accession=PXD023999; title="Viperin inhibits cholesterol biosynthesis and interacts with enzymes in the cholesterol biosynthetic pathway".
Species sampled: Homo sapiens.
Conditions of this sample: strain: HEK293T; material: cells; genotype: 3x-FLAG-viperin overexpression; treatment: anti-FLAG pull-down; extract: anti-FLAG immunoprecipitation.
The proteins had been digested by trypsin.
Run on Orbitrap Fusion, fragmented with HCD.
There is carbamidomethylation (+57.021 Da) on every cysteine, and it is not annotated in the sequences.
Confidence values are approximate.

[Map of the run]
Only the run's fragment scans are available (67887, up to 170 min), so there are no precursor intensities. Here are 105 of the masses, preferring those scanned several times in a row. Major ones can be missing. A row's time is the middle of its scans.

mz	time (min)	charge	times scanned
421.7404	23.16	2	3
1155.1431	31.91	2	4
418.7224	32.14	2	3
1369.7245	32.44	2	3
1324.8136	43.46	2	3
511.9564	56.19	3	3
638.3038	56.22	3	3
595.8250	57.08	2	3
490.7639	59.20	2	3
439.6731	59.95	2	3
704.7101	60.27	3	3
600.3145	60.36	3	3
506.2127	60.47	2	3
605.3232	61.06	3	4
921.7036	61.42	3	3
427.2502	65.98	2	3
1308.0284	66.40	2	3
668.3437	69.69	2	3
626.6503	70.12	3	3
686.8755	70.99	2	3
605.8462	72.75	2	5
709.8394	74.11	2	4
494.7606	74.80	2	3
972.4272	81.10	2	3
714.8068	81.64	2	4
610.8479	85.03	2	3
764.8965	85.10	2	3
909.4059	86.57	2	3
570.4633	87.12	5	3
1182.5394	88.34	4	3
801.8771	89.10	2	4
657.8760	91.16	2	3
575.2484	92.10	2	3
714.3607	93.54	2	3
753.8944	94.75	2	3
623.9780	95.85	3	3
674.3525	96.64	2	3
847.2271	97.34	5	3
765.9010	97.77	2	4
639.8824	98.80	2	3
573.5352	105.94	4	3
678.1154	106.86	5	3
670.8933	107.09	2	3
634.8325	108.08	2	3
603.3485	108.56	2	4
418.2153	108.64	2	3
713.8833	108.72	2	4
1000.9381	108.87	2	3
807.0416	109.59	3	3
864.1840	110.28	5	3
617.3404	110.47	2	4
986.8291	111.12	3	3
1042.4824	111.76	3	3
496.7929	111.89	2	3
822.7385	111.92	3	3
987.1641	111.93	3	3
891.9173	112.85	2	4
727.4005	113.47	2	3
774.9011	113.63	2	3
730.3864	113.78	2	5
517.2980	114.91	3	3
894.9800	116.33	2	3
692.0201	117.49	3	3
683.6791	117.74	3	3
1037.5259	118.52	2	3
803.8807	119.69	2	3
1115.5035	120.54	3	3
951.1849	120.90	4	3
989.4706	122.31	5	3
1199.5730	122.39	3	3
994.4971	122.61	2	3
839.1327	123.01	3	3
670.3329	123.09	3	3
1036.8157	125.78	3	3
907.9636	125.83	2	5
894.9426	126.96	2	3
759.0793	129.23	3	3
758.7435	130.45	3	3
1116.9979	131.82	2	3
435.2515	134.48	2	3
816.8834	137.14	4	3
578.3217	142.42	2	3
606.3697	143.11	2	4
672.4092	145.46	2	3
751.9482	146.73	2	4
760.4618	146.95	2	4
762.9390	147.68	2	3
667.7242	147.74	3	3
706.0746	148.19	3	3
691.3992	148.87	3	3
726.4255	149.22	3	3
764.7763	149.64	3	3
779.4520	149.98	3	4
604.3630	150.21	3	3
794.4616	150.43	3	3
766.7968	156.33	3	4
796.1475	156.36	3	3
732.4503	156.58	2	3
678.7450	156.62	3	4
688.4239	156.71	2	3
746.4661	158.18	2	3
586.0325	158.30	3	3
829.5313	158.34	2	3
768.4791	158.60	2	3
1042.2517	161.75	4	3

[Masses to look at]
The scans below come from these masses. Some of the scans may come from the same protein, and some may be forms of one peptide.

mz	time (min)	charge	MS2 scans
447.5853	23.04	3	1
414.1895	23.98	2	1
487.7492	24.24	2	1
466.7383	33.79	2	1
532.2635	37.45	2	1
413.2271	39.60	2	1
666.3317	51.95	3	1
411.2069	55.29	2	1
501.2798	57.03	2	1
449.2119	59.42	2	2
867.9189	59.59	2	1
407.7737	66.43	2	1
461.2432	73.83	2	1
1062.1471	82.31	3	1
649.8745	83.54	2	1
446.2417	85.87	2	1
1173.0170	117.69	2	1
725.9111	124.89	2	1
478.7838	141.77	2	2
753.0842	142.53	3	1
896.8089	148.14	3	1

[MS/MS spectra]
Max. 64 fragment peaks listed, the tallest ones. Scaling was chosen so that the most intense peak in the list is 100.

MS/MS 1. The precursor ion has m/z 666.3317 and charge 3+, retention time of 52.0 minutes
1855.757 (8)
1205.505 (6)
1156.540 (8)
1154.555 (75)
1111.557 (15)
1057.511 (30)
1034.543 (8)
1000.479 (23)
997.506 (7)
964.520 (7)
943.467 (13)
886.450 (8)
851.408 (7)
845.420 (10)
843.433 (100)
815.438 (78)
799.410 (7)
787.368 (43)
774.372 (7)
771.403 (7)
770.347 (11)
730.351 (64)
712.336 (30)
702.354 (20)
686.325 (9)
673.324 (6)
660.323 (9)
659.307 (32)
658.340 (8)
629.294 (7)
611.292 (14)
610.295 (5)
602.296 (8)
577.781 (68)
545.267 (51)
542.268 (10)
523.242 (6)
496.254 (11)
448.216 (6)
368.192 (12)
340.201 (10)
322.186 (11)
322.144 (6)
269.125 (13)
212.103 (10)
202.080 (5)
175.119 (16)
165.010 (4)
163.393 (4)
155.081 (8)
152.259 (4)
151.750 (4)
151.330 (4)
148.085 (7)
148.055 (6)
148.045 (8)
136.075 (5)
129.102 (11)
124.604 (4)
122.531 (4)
Annotation:
  175.119 y1
  448.216 y4
  545.267 y5
  659.307 y6
  787.368 y7
  886.450 y8
  943.467 y9
  1000.479 y10
  1057.511 y11
  1154.555 y12
  577.781 y12 2+
  542.268 b5
  629.294 b6
  730.351 b7
  843.433 b8
  997.506 b10
  1111.557 b12
  770.347 y7-NH3
  611.292 b6-H2O
  712.336 b7-H2O
  845.420 b18-H2O 2+
  702.354 a7
  815.438 a8
  660.323 p-H2O 3+
  155.081 internal PG
  212.103 internal NP
  269.125 internal PGGG
  368.192 internal PGGGV
  496.254 internal PGGGVQ
Call: RNPSSSTLPGGGVQNPSADR, probability 0.99

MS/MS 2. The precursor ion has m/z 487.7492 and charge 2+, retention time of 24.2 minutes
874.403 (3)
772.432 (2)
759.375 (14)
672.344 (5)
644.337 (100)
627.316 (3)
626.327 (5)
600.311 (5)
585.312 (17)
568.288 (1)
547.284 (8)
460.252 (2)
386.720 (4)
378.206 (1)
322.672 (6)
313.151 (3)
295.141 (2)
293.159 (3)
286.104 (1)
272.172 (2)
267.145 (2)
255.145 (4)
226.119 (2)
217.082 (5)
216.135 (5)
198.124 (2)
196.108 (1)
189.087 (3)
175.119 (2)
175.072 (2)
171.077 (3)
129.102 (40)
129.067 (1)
Annotation:
  175.119 y1
  272.172 y2
  460.252 y4
  547.284 y5
  644.337 y6
  322.672 y6 2+
  772.432 y7
  386.720 y7 2+
  255.145 y2-NH3
  626.327 y6-H2O
  627.316 y6-NH3
  378.206 y7-NH3 2+
  313.151 b3-H2O
  175.072 a2
  171.077 internal ST-H2O
  189.087 internal ST
  198.124 internal SK-H2O
  216.135 internal SK
Call: DSKPSSTPR, probability 0.99

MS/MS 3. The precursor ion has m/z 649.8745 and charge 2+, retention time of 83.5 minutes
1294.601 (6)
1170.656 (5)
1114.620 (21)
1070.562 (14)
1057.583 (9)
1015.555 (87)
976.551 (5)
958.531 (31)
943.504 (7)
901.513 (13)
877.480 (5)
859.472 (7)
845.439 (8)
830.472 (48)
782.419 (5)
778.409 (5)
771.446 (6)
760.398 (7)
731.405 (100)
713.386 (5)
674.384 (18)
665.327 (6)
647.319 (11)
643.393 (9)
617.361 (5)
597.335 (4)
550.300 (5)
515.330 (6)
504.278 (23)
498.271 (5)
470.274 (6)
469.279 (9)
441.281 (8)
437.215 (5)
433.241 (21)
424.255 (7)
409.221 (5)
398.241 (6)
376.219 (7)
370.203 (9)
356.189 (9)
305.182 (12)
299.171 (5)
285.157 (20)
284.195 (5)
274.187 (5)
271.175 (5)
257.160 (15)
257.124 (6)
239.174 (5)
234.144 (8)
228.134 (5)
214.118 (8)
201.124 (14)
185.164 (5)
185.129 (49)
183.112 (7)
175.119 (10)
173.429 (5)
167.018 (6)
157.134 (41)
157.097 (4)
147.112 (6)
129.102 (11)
Annotation:
  147.112 y1
  234.144 y2
  305.182 y3
  376.219 y4
  433.241 y5
  504.278 y6
  617.361 y7
  674.384 y8
  731.405 y9
  830.472 y10
  901.513 y11
  958.531 y12
  1015.555 y13
  1114.620 y14
  185.129 b2
  284.195 b3
  398.241 b5
  469.279 b6
  129.102 y1-H2O
  976.551 b13-H2O
  157.134 a2
  441.281 a6
  157.097 internal VG
  214.118 internal VGG
  228.134 internal GAV
  285.157 internal VGGA
  299.171 internal GGLA
Call: ALVGGAVGGLAGAASK, probability 0.99

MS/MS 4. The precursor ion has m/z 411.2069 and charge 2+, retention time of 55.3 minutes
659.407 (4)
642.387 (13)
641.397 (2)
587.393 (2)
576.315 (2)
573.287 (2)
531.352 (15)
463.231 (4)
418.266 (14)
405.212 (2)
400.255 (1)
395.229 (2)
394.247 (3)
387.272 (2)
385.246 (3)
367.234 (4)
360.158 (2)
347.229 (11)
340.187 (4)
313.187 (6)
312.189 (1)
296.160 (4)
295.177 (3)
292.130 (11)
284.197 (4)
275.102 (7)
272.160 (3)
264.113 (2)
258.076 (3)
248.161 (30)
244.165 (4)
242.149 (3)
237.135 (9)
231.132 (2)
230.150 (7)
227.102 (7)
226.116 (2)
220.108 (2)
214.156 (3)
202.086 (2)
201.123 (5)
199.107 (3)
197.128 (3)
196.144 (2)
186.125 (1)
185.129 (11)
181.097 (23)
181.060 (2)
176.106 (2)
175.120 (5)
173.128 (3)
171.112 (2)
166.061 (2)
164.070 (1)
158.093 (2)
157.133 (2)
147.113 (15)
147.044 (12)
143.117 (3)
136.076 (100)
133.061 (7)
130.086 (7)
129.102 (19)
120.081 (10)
Annotation: -
Call: none found
Part of the spectrum fits: YQIAVTK [z=2] - y1 147.113, y2 248.161, b2 292.130, y3 347.229, b3 405.212, y4 418.266, y5 531.352, y6 659.407

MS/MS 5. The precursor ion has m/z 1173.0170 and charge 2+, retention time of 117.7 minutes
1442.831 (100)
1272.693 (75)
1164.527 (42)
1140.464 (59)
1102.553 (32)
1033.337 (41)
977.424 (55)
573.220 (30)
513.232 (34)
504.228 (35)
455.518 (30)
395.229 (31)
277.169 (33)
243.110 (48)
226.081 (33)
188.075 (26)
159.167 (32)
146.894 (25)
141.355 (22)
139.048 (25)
Annotation:
  395.229 y3
  1164.527 y9
Call: GTFGQLTCEWQYSFDEFTK isolated at M+1, probability 0.55

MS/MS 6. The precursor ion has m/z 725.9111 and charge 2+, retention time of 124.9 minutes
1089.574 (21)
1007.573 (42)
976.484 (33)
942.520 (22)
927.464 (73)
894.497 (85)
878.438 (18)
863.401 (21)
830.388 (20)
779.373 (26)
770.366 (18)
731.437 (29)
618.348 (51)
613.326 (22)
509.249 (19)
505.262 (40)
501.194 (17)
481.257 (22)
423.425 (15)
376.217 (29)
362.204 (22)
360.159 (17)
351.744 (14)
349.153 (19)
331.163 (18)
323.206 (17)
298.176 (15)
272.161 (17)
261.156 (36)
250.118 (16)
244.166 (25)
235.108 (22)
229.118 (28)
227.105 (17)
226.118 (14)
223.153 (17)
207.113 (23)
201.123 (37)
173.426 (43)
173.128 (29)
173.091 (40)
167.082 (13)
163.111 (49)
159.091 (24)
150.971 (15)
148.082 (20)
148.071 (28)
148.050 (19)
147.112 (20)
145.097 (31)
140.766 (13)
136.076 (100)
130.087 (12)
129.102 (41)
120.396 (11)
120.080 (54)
Annotation:
  147.112 y1
  376.217 y3
  505.262 y4
  618.348 y5
  731.437 y6
  894.497 y7
  1007.573 y8
  173.091 b2
  331.163 b4
  129.102 y1-H2O
  130.087 y1-NH3
  145.097 a2
  272.161 internal TGL
  136.076 imm. Y
Call: TATGLLYIIETQK, probability 0.99

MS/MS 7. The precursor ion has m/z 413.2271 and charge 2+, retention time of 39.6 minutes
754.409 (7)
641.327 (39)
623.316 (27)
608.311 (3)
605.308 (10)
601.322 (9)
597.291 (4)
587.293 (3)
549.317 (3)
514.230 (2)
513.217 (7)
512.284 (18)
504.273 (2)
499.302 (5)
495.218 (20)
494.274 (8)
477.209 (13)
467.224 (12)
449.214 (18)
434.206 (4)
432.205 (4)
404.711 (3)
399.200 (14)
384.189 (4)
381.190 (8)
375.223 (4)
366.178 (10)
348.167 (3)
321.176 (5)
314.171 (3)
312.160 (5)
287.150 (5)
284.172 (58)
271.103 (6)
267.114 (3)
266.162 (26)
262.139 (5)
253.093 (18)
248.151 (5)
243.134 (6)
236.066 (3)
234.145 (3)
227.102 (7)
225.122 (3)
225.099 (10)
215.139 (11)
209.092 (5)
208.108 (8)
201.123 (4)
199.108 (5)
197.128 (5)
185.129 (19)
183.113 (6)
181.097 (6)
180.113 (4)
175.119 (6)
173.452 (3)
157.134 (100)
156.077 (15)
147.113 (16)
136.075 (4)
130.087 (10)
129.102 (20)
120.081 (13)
Annotation:
  147.113 y1
  284.172 y2
  399.200 y3
  512.284 y4
  641.327 y5
  754.409 y6
  185.129 b2
  314.171 b3
  129.102 y1-H2O
  130.087 y1-NH3
  266.162 y2-H2O
  381.190 y3-H2O
  494.274 y4-H2O
  623.316 y5-H2O
  312.160 y5-H2O 2+
  157.134 a2
  404.711 p-NH3 2+
  215.139 internal LE-CO
  225.099 internal DH-CO
  225.122 internal LE-H2O
  243.134 internal LE
  253.093 internal DH
  366.178 internal LDH
  495.218 internal ELDH
Call: ALELDHK, probability 0.99

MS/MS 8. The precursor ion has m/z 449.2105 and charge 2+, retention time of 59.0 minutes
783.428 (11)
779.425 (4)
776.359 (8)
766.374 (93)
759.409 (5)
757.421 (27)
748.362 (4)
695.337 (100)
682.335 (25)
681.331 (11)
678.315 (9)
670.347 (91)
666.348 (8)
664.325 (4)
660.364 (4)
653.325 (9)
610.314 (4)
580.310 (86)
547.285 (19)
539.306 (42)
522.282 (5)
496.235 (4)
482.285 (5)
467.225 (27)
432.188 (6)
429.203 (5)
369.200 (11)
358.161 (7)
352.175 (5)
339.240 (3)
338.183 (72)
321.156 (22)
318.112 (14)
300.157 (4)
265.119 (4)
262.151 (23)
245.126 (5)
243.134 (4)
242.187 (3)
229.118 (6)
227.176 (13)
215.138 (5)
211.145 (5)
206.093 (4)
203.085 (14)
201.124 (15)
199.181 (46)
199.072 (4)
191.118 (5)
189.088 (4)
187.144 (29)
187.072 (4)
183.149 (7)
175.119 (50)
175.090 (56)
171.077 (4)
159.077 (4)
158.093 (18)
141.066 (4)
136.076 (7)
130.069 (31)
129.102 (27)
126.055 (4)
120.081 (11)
Annotation:
  175.119 y1
  338.183 y2
  467.225 y3
  580.310 y4
  695.337 y5
  766.374 y6
  203.085 b2
  318.112 b3
  158.093 y1-NH3
  321.156 y2-NH3
  678.315 y5-NH3
  748.362 y6-H2O
  175.090 a2
  159.077 internal AD-CO
  187.072 internal AD
  201.124 internal DI-CO
  215.138 internal IE-CO
  229.118 internal DI
  243.134 internal IE
  300.157 internal ADI
  358.161 internal DIE
  136.076 imm. Y
Call: MADIEYR, probability 0.99
Likely also present: LIMGIGHR [z=2] - b2 227.176, y3 369.200, y4 482.285, y5 539.306, y6 670.347, y7 783.428

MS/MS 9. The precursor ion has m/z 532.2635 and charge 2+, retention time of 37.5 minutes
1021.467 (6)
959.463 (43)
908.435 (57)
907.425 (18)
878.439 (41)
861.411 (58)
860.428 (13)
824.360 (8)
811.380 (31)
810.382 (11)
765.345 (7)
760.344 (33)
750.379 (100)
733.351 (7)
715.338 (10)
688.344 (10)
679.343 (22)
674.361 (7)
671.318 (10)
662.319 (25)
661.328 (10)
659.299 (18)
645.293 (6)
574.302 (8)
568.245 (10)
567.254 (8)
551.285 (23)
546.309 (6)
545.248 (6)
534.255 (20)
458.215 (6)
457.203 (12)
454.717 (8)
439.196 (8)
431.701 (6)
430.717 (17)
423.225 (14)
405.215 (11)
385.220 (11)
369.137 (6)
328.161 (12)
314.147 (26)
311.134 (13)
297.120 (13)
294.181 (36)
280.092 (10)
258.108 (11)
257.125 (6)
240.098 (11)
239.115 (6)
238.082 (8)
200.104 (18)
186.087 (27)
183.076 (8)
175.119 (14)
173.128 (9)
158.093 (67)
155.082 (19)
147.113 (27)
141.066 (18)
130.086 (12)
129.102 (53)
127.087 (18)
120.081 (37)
Annotation:
  147.113 y1
  294.181 y2
  423.225 y3
  551.285 y4
  679.343 y5
  750.379 y6
  878.439 y7
  186.087 b2
  314.147 b3
  129.102 y1-H2O
  130.086 y1-NH3
  405.215 y3-H2O
  534.255 y4-NH3
  661.328 y5-H2O
  662.319 y5-NH3
  733.351 y6-NH3
  860.428 y7-H2O
  861.411 y7-NH3
  430.717 y7-H2O 2+
  297.120 b3-NH3
  158.093 a2
  200.104 internal AQ
  240.098 internal QE-H2O
  257.125 internal QQ
  258.108 internal QE
  328.161 internal QAQ
  457.203 internal AQQE
  120.081 imm. F
Call: NAQAQQEFK, probability 0.99

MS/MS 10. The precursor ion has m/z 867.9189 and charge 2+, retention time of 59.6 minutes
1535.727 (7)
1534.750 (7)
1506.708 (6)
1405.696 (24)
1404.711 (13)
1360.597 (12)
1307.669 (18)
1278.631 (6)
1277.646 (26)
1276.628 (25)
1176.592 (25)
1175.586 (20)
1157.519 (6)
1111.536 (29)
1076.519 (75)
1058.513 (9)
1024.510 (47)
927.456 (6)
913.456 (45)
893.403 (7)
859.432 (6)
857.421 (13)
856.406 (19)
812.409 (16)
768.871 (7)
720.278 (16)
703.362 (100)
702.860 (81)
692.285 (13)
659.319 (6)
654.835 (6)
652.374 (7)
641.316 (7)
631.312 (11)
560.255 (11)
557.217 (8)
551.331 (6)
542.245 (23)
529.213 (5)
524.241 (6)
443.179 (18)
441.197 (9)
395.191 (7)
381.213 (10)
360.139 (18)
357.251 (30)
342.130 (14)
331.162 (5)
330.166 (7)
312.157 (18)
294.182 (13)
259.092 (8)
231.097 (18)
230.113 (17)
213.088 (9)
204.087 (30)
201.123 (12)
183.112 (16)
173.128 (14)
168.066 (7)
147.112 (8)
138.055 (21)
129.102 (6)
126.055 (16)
Annotation:
  147.112 y1
  357.251 y3
  551.331 y5
  652.374 y6
  812.409 y7
  913.456 y8
  1076.519 y9
  1175.586 y10
  1276.628 y11
  201.123 b2
  330.166 b3
  560.255 b5
  659.319 b6
  129.102 y1-H2O
  1058.513 y9-H2O
  183.112 b2-H2O
  312.157 b3-H2O
  441.197 b4-H2O
  542.245 b5-H2O
  641.316 b6-H2O
  1360.597 b12-H2O
  173.128 a2
  342.130 internal TEE-H2O
  360.139 internal TEE
  1176.592 y10 M+1
Call: VTEETVYTCTGHPLK, probability 0.99
Likely also present: TQTPPVSPAPQPTEER [z=2] - b2 230.113, b3 331.162, y8 927.456, y9 1024.510, y10 1111.536, y13 1404.711

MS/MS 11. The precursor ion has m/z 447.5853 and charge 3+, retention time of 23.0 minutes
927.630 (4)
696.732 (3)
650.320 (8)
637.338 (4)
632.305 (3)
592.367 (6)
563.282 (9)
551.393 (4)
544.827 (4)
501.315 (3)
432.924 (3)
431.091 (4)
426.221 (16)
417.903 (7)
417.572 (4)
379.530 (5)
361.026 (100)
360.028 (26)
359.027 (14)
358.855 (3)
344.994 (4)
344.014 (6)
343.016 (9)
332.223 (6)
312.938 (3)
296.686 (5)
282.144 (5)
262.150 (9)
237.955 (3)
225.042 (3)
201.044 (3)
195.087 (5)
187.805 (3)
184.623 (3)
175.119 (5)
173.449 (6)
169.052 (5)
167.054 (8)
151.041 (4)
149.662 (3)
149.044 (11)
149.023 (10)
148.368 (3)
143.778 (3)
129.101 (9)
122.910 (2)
Annotation:
  175.119 y1
  426.221 y4
  563.282 y5
  282.144 y5 2+
  650.320 y6
  592.367 b5
  296.686 b5 2+
  632.305 y6-H2O
Call: KLRGHVSHGHGR, probability 0.90

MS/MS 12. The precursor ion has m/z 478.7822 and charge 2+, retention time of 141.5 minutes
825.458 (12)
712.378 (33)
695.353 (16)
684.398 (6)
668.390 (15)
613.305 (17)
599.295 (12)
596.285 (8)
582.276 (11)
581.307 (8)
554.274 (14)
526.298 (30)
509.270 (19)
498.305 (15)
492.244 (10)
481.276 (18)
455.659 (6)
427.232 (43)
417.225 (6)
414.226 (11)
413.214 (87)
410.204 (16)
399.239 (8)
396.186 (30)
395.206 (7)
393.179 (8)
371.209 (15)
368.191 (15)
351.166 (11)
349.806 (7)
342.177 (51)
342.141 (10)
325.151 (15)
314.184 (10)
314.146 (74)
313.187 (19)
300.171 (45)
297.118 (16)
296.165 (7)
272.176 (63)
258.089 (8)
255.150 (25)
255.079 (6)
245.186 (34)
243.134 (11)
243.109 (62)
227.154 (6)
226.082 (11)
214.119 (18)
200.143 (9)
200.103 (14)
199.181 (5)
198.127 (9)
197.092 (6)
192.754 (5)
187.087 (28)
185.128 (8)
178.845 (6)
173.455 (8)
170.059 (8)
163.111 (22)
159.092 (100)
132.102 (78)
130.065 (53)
Annotation:
  132.102 y1
  245.186 y2
  214.119 b2
  342.177 b3
  413.214 b4
  526.298 b5
  712.378 b6
  825.458 b7
  197.092 b2-NH3
  325.151 b3-NH3
  395.206 b4-H2O
  396.186 b4-NH3
  509.270 b5-NH3
  695.353 b6-NH3
  314.184 a3
  498.305 a5
  313.187 internal QAI
  314.146 internal NQA
  371.209 internal AIW
  427.232 internal NQAI
  159.092 imm. W
Call: VNQAIWLL, probability 0.98

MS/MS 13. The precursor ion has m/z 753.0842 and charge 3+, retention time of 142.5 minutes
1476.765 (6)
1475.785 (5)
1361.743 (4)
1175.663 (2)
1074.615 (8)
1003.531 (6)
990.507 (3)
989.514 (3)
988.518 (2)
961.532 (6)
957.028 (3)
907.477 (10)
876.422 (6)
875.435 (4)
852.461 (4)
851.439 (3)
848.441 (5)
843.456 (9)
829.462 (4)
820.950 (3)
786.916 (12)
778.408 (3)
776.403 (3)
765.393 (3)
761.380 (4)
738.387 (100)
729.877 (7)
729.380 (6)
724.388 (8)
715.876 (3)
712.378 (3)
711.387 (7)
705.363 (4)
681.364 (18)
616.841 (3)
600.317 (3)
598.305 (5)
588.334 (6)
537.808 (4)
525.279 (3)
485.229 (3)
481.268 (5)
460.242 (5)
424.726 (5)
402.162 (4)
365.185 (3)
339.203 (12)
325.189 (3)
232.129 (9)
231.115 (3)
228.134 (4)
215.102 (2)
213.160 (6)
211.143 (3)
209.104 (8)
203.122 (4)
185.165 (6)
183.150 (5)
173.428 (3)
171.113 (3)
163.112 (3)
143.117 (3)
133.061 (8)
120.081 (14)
Annotation:
  133.061 y1
  232.129 y2
  209.104 b2
  598.305 b5
  711.387 b6
  848.441 b7
  424.726 b7 2+
  961.532 b8
  481.268 b8 2+
  1074.615 b9
  537.808 b9 2+
  1175.663 b10
  588.334 b10 2+
  616.841 b11 2+
  1361.743 b12
  681.364 b12 2+
  1475.785 b13
  738.387 b13 2+
  786.916 b14 2+
  843.456 b15 2+
  907.477 b16 2+
  957.028 b17 2+
  215.102 y2-NH3
  729.380 b13-H2O 2+
  729.877 b13-NH3 2+
  778.408 b14-NH3 2+
  183.150 internal PL-CO
  185.165 internal VL-CO
  211.143 internal PL
  213.160 internal VL
  228.134 internal QV
  325.189 internal NPL
  339.203 internal PLQ
  402.162 internal TGEN
  120.081 imm. F
Call: HAFEIIHLLTGENPLQVLVN, probability 0.99

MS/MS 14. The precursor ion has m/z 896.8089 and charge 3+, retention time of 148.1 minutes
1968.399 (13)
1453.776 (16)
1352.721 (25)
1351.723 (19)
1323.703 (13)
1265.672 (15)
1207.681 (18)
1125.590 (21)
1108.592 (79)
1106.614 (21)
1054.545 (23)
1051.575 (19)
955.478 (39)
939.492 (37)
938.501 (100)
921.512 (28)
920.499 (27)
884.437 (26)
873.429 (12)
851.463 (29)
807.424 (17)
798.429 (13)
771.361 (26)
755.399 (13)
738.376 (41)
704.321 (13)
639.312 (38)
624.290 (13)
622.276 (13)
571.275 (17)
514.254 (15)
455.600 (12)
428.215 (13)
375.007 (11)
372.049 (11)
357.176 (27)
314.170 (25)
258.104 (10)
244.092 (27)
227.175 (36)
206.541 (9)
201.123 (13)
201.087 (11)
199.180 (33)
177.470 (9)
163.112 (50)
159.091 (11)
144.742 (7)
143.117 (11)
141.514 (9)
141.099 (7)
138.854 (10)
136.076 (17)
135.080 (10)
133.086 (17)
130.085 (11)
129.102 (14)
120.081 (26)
Annotation:
  639.312 y5
  738.376 y6
  851.463 y7
  938.501 y8
  1051.575 y9
  1108.592 y10
  1207.681 y11
  201.087 b2
  314.170 b3
  514.254 b5
  771.361 b7
  884.437 b8
  955.478 b9
  1054.545 b10
  1125.590 b11
  129.102 y1-H2O
  130.085 y1-NH3
  622.276 y5-NH3
  920.499 y8-H2O
  624.290 b6-H2O
  201.123 internal IS
  244.092 internal QD
  357.176 internal LQD
  428.215 internal ALQD
  136.076 imm. Y
Call: AELAEQEIAVALQDVGISLVNNYTK, probability 0.99

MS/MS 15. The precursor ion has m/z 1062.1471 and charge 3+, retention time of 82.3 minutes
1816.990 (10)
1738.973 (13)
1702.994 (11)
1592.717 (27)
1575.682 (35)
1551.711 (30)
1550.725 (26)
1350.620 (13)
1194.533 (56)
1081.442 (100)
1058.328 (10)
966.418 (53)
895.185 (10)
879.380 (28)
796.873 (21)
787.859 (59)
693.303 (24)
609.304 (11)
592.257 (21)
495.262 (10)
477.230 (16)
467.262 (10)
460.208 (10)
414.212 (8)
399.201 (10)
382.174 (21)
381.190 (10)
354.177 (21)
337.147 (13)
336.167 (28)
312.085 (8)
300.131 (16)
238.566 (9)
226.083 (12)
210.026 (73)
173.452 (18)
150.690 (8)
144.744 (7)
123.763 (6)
Annotation: -
Call: none found

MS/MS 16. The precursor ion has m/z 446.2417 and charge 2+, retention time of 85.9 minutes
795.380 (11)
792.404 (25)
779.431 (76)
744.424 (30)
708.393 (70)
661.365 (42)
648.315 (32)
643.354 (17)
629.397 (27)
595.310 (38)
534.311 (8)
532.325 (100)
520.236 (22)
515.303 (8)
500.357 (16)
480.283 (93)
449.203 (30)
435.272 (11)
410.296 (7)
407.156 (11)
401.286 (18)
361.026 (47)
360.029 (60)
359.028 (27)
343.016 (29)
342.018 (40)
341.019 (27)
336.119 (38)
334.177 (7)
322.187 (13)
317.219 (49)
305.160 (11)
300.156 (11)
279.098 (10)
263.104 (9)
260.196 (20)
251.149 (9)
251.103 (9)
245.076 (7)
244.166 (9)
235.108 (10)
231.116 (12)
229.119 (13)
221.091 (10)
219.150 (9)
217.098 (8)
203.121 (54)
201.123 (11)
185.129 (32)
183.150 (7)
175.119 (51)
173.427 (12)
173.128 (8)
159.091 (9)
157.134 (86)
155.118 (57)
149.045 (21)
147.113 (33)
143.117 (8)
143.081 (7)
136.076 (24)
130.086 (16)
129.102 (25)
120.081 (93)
Annotation:
  175.119 y1
  322.187 y2
  435.272 y3
  532.325 y4
  661.365 y5
  792.404 y6
  231.116 b2
  305.160 y2-NH3
  515.303 y4-NH3
  643.354 y5-H2O
  203.121 a2
  120.081 imm. F
Call: VMEPLFR, probability 0.99

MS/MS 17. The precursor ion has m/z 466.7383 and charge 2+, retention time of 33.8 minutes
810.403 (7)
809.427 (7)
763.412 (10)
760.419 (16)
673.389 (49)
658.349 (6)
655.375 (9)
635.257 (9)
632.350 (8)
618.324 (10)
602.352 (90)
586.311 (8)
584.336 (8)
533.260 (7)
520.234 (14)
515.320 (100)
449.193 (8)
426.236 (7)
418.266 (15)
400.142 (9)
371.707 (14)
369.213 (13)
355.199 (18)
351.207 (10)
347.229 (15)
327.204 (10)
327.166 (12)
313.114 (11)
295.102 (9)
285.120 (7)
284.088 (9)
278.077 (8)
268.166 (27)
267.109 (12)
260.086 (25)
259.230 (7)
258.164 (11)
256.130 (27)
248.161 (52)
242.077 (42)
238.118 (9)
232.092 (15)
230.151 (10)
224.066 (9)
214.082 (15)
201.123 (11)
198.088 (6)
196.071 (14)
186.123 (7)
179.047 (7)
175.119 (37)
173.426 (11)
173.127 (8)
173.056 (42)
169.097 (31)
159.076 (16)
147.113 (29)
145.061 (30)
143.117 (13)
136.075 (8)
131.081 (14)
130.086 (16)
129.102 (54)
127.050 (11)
Annotation:
  147.113 y1
  248.161 y2
  347.229 y3
  418.266 y4
  515.320 y5
  258.164 y5 2+
  602.352 y6
  673.389 y7
  760.419 y8
  173.056 b2
  260.086 b3
  129.102 y1-H2O
  130.086 y1-NH3
  230.151 y2-H2O
  584.336 y6-H2O
  655.375 y7-H2O
  371.707 y8-H2O 2+
  242.077 b3-H2O
  313.114 b4-H2O
  400.142 b5-H2O
  145.061 a2
  232.092 a3
  131.081 internal SA-CO
  159.076 internal SA
  169.097 internal PA
  173.127 internal VT-CO
  201.123 internal VT
  238.118 internal ASP-H2O
  256.130 internal ASP
  268.166 internal PAV
  327.166 internal ASPA
  355.199 internal SPAV
  369.213 internal PAVT
Call: DGSASPAVTK, probability 0.99

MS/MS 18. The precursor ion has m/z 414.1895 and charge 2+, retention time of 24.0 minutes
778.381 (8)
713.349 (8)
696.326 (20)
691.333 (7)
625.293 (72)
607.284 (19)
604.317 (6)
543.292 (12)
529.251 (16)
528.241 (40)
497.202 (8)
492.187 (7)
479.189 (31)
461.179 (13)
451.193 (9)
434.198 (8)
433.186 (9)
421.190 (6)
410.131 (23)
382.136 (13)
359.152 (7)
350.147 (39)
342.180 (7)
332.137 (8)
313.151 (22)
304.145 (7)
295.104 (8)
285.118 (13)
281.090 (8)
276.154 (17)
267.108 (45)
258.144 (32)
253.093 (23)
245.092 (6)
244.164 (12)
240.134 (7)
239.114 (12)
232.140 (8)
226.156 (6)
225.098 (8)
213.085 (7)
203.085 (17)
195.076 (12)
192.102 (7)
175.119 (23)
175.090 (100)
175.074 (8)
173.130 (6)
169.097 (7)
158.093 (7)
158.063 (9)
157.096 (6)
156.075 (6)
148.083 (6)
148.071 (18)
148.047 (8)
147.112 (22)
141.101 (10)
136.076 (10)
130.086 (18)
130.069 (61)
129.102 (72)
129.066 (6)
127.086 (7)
Annotation:
  147.112 y1
  276.154 y2
  528.241 y4
  625.293 y5
  313.151 y5 2+
  696.326 y6
  203.085 b2
  129.102 y1-H2O
  130.086 y1-NH3
  258.144 y2-H2O
  607.284 y5-H2O
  304.145 y5-H2O 2+
  175.090 a2
  350.147 internal PDH
  382.136 internal DHE
  479.189 internal PDHE
Call: MAPDHEK, probability 0.98

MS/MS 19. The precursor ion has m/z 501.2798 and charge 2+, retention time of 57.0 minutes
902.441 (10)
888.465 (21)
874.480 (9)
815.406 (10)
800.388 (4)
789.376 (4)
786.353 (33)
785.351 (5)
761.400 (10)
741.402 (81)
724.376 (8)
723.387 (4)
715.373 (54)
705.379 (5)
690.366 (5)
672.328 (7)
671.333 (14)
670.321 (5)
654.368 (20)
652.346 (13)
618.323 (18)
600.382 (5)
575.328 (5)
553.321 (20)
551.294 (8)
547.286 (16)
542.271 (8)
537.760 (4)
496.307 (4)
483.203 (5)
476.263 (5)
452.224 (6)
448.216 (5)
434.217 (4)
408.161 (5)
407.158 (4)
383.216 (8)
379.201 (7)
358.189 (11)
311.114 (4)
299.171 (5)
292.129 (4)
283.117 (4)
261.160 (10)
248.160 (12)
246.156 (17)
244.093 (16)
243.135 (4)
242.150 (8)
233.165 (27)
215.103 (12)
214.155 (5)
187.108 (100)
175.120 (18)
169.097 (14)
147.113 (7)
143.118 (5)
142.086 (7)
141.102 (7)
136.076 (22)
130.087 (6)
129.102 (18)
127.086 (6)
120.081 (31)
Annotation:
  175.120 y1
  383.216 y3
  496.307 y4
  553.321 y5
  654.368 y6
  741.402 y7
  888.465 y8
  261.160 b2
  723.387 y7-H2O
  724.376 y7-NH3
  233.165 a2
  242.150 internal GLA
  120.081 imm. F
Call: LFSTGLAHR, probability 0.98
Likely also present: SSLPAVSDAR [z=2] - y2 246.156, y4 448.216, y5 547.286, y6 618.323, y7 715.373

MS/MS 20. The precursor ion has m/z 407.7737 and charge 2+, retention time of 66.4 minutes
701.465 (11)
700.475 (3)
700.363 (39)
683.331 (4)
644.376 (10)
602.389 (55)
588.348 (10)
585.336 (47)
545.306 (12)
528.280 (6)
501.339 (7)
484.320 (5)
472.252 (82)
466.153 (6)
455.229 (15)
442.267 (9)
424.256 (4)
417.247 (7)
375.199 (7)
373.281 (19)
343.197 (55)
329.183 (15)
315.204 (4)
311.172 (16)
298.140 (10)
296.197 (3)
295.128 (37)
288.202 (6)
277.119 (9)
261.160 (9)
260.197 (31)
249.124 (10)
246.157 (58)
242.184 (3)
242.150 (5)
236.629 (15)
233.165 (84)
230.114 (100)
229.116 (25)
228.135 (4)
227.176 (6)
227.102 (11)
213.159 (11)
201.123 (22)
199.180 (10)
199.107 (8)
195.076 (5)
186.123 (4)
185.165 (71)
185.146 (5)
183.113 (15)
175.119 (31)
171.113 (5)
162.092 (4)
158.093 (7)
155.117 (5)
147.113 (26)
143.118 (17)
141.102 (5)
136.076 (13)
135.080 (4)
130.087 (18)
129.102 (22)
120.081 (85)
Annotation:
  147.113 y1
  260.197 y2
  373.281 y3
  501.339 y4
  602.389 y5
  213.159 b2
  442.267 b4
  129.102 y1-H2O
  130.087 y1-NH3
  296.197 b3-H2O
  424.256 b4-H2O
  185.165 a2
  311.172 internal VTQ-H2O
  329.183 internal VTQ
  343.197 internal TQI
Call: LVTQIIK, probability 0.99

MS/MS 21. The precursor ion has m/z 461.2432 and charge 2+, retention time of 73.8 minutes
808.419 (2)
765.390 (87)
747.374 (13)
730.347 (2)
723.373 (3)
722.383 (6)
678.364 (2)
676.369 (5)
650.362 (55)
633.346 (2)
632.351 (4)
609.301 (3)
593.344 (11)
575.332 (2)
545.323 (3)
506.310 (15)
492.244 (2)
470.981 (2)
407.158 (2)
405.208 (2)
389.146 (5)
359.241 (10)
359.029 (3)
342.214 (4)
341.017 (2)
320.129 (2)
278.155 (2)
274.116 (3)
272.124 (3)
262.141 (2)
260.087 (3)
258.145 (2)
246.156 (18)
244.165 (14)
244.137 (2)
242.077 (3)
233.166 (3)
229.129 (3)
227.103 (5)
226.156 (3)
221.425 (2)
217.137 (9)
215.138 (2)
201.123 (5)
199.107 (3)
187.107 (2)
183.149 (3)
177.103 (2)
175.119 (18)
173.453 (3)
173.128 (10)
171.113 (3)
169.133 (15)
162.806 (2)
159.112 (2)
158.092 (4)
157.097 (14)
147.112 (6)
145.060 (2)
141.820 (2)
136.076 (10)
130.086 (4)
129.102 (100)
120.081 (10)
Annotation:
  175.119 y1
  246.156 y2
  359.241 y3
  506.310 y4
  593.344 y5
  650.362 y6
  765.390 y7
  157.097 b2
  272.124 b3
  747.374 b8
  158.092 y1-NH3
  229.129 y2-NH3
  342.214 y3-NH3
  575.332 y5-H2O
  632.351 y6-H2O
  129.102 a2
  145.060 internal GS
  242.077 internal DGS-H2O
  260.087 internal DGS
  407.158 internal DGSF
  120.081 imm. F
Call: GVDGSFLAR, probability 0.99

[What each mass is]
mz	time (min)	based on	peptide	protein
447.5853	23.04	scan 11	KLRGHVSHGHGR	RPL27A
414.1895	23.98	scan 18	MAPDHEK	DNAJC7
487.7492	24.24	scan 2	DSKPSSTPR	NPM1
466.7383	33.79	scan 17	DGSASPAVTK	VPS13A
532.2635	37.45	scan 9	NAQAQQEFK	DNAJC7
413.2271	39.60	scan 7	ALELDHK	DNAJC7
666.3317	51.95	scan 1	RNPSSSTLPGGGVQNPSADR	GGA2
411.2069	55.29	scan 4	not assigned	-
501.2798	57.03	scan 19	LFSTGLAHR	DDX51
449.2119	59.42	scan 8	MADIEYR	RFC5
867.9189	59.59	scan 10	VTEETVYTCTGHPLK	RFC5
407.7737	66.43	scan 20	LVTQIIK	VPS13A
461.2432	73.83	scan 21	GVDGSFLAR	PTPN11
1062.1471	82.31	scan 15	not assigned	-
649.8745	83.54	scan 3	ALVGGAVGGLAGAASK	VPS13A
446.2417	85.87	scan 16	VMEPLFR	PPP2R5D
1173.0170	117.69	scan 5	GTFGQLTCEWQYSFDEFTK isolated at M+1 (uncertain)	VPS13A, if the peptide is right
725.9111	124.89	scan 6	TATGLLYIIETQK	VPS13A
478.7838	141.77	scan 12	VNQAIWLL	RPS5
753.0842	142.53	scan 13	HAFEIIHLLTGENPLQVLVN	RPS5
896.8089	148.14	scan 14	AELAEQEIAVALQDVGISLVNNYTK	VPS13A

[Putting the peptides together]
- Scans 3, 6, 14, 17 and 20: 5 peptides of Intermembrane lipid transfer protein VPS13A (VPS13A, Q96RL7). These scans cover residues 143-149, 631-643, 1344-1353, 2517-2541 and 2908-2923 of its 3174 residues. Scan 5 may belong here too.
- Scans 7, 9 and 18: 3 peptides of DnaJ homolog subfamily C member 7 (DNAJC7, Q99615). These scans cover residues 122-137 and 239-245 of its 494 residues.
- Scans 8 and 10: 2 peptides of Replication factor C subunit 5 (RFC5, P40937). These scans cover residues 230-244 and 305-311 of its 340 residues.
- Scans 12 and 13: 2 peptides of Small ribosomal subunit protein uS7 (RPS5, P46782). These scans cover residues 95-114 and 147-154 of its 204 residues.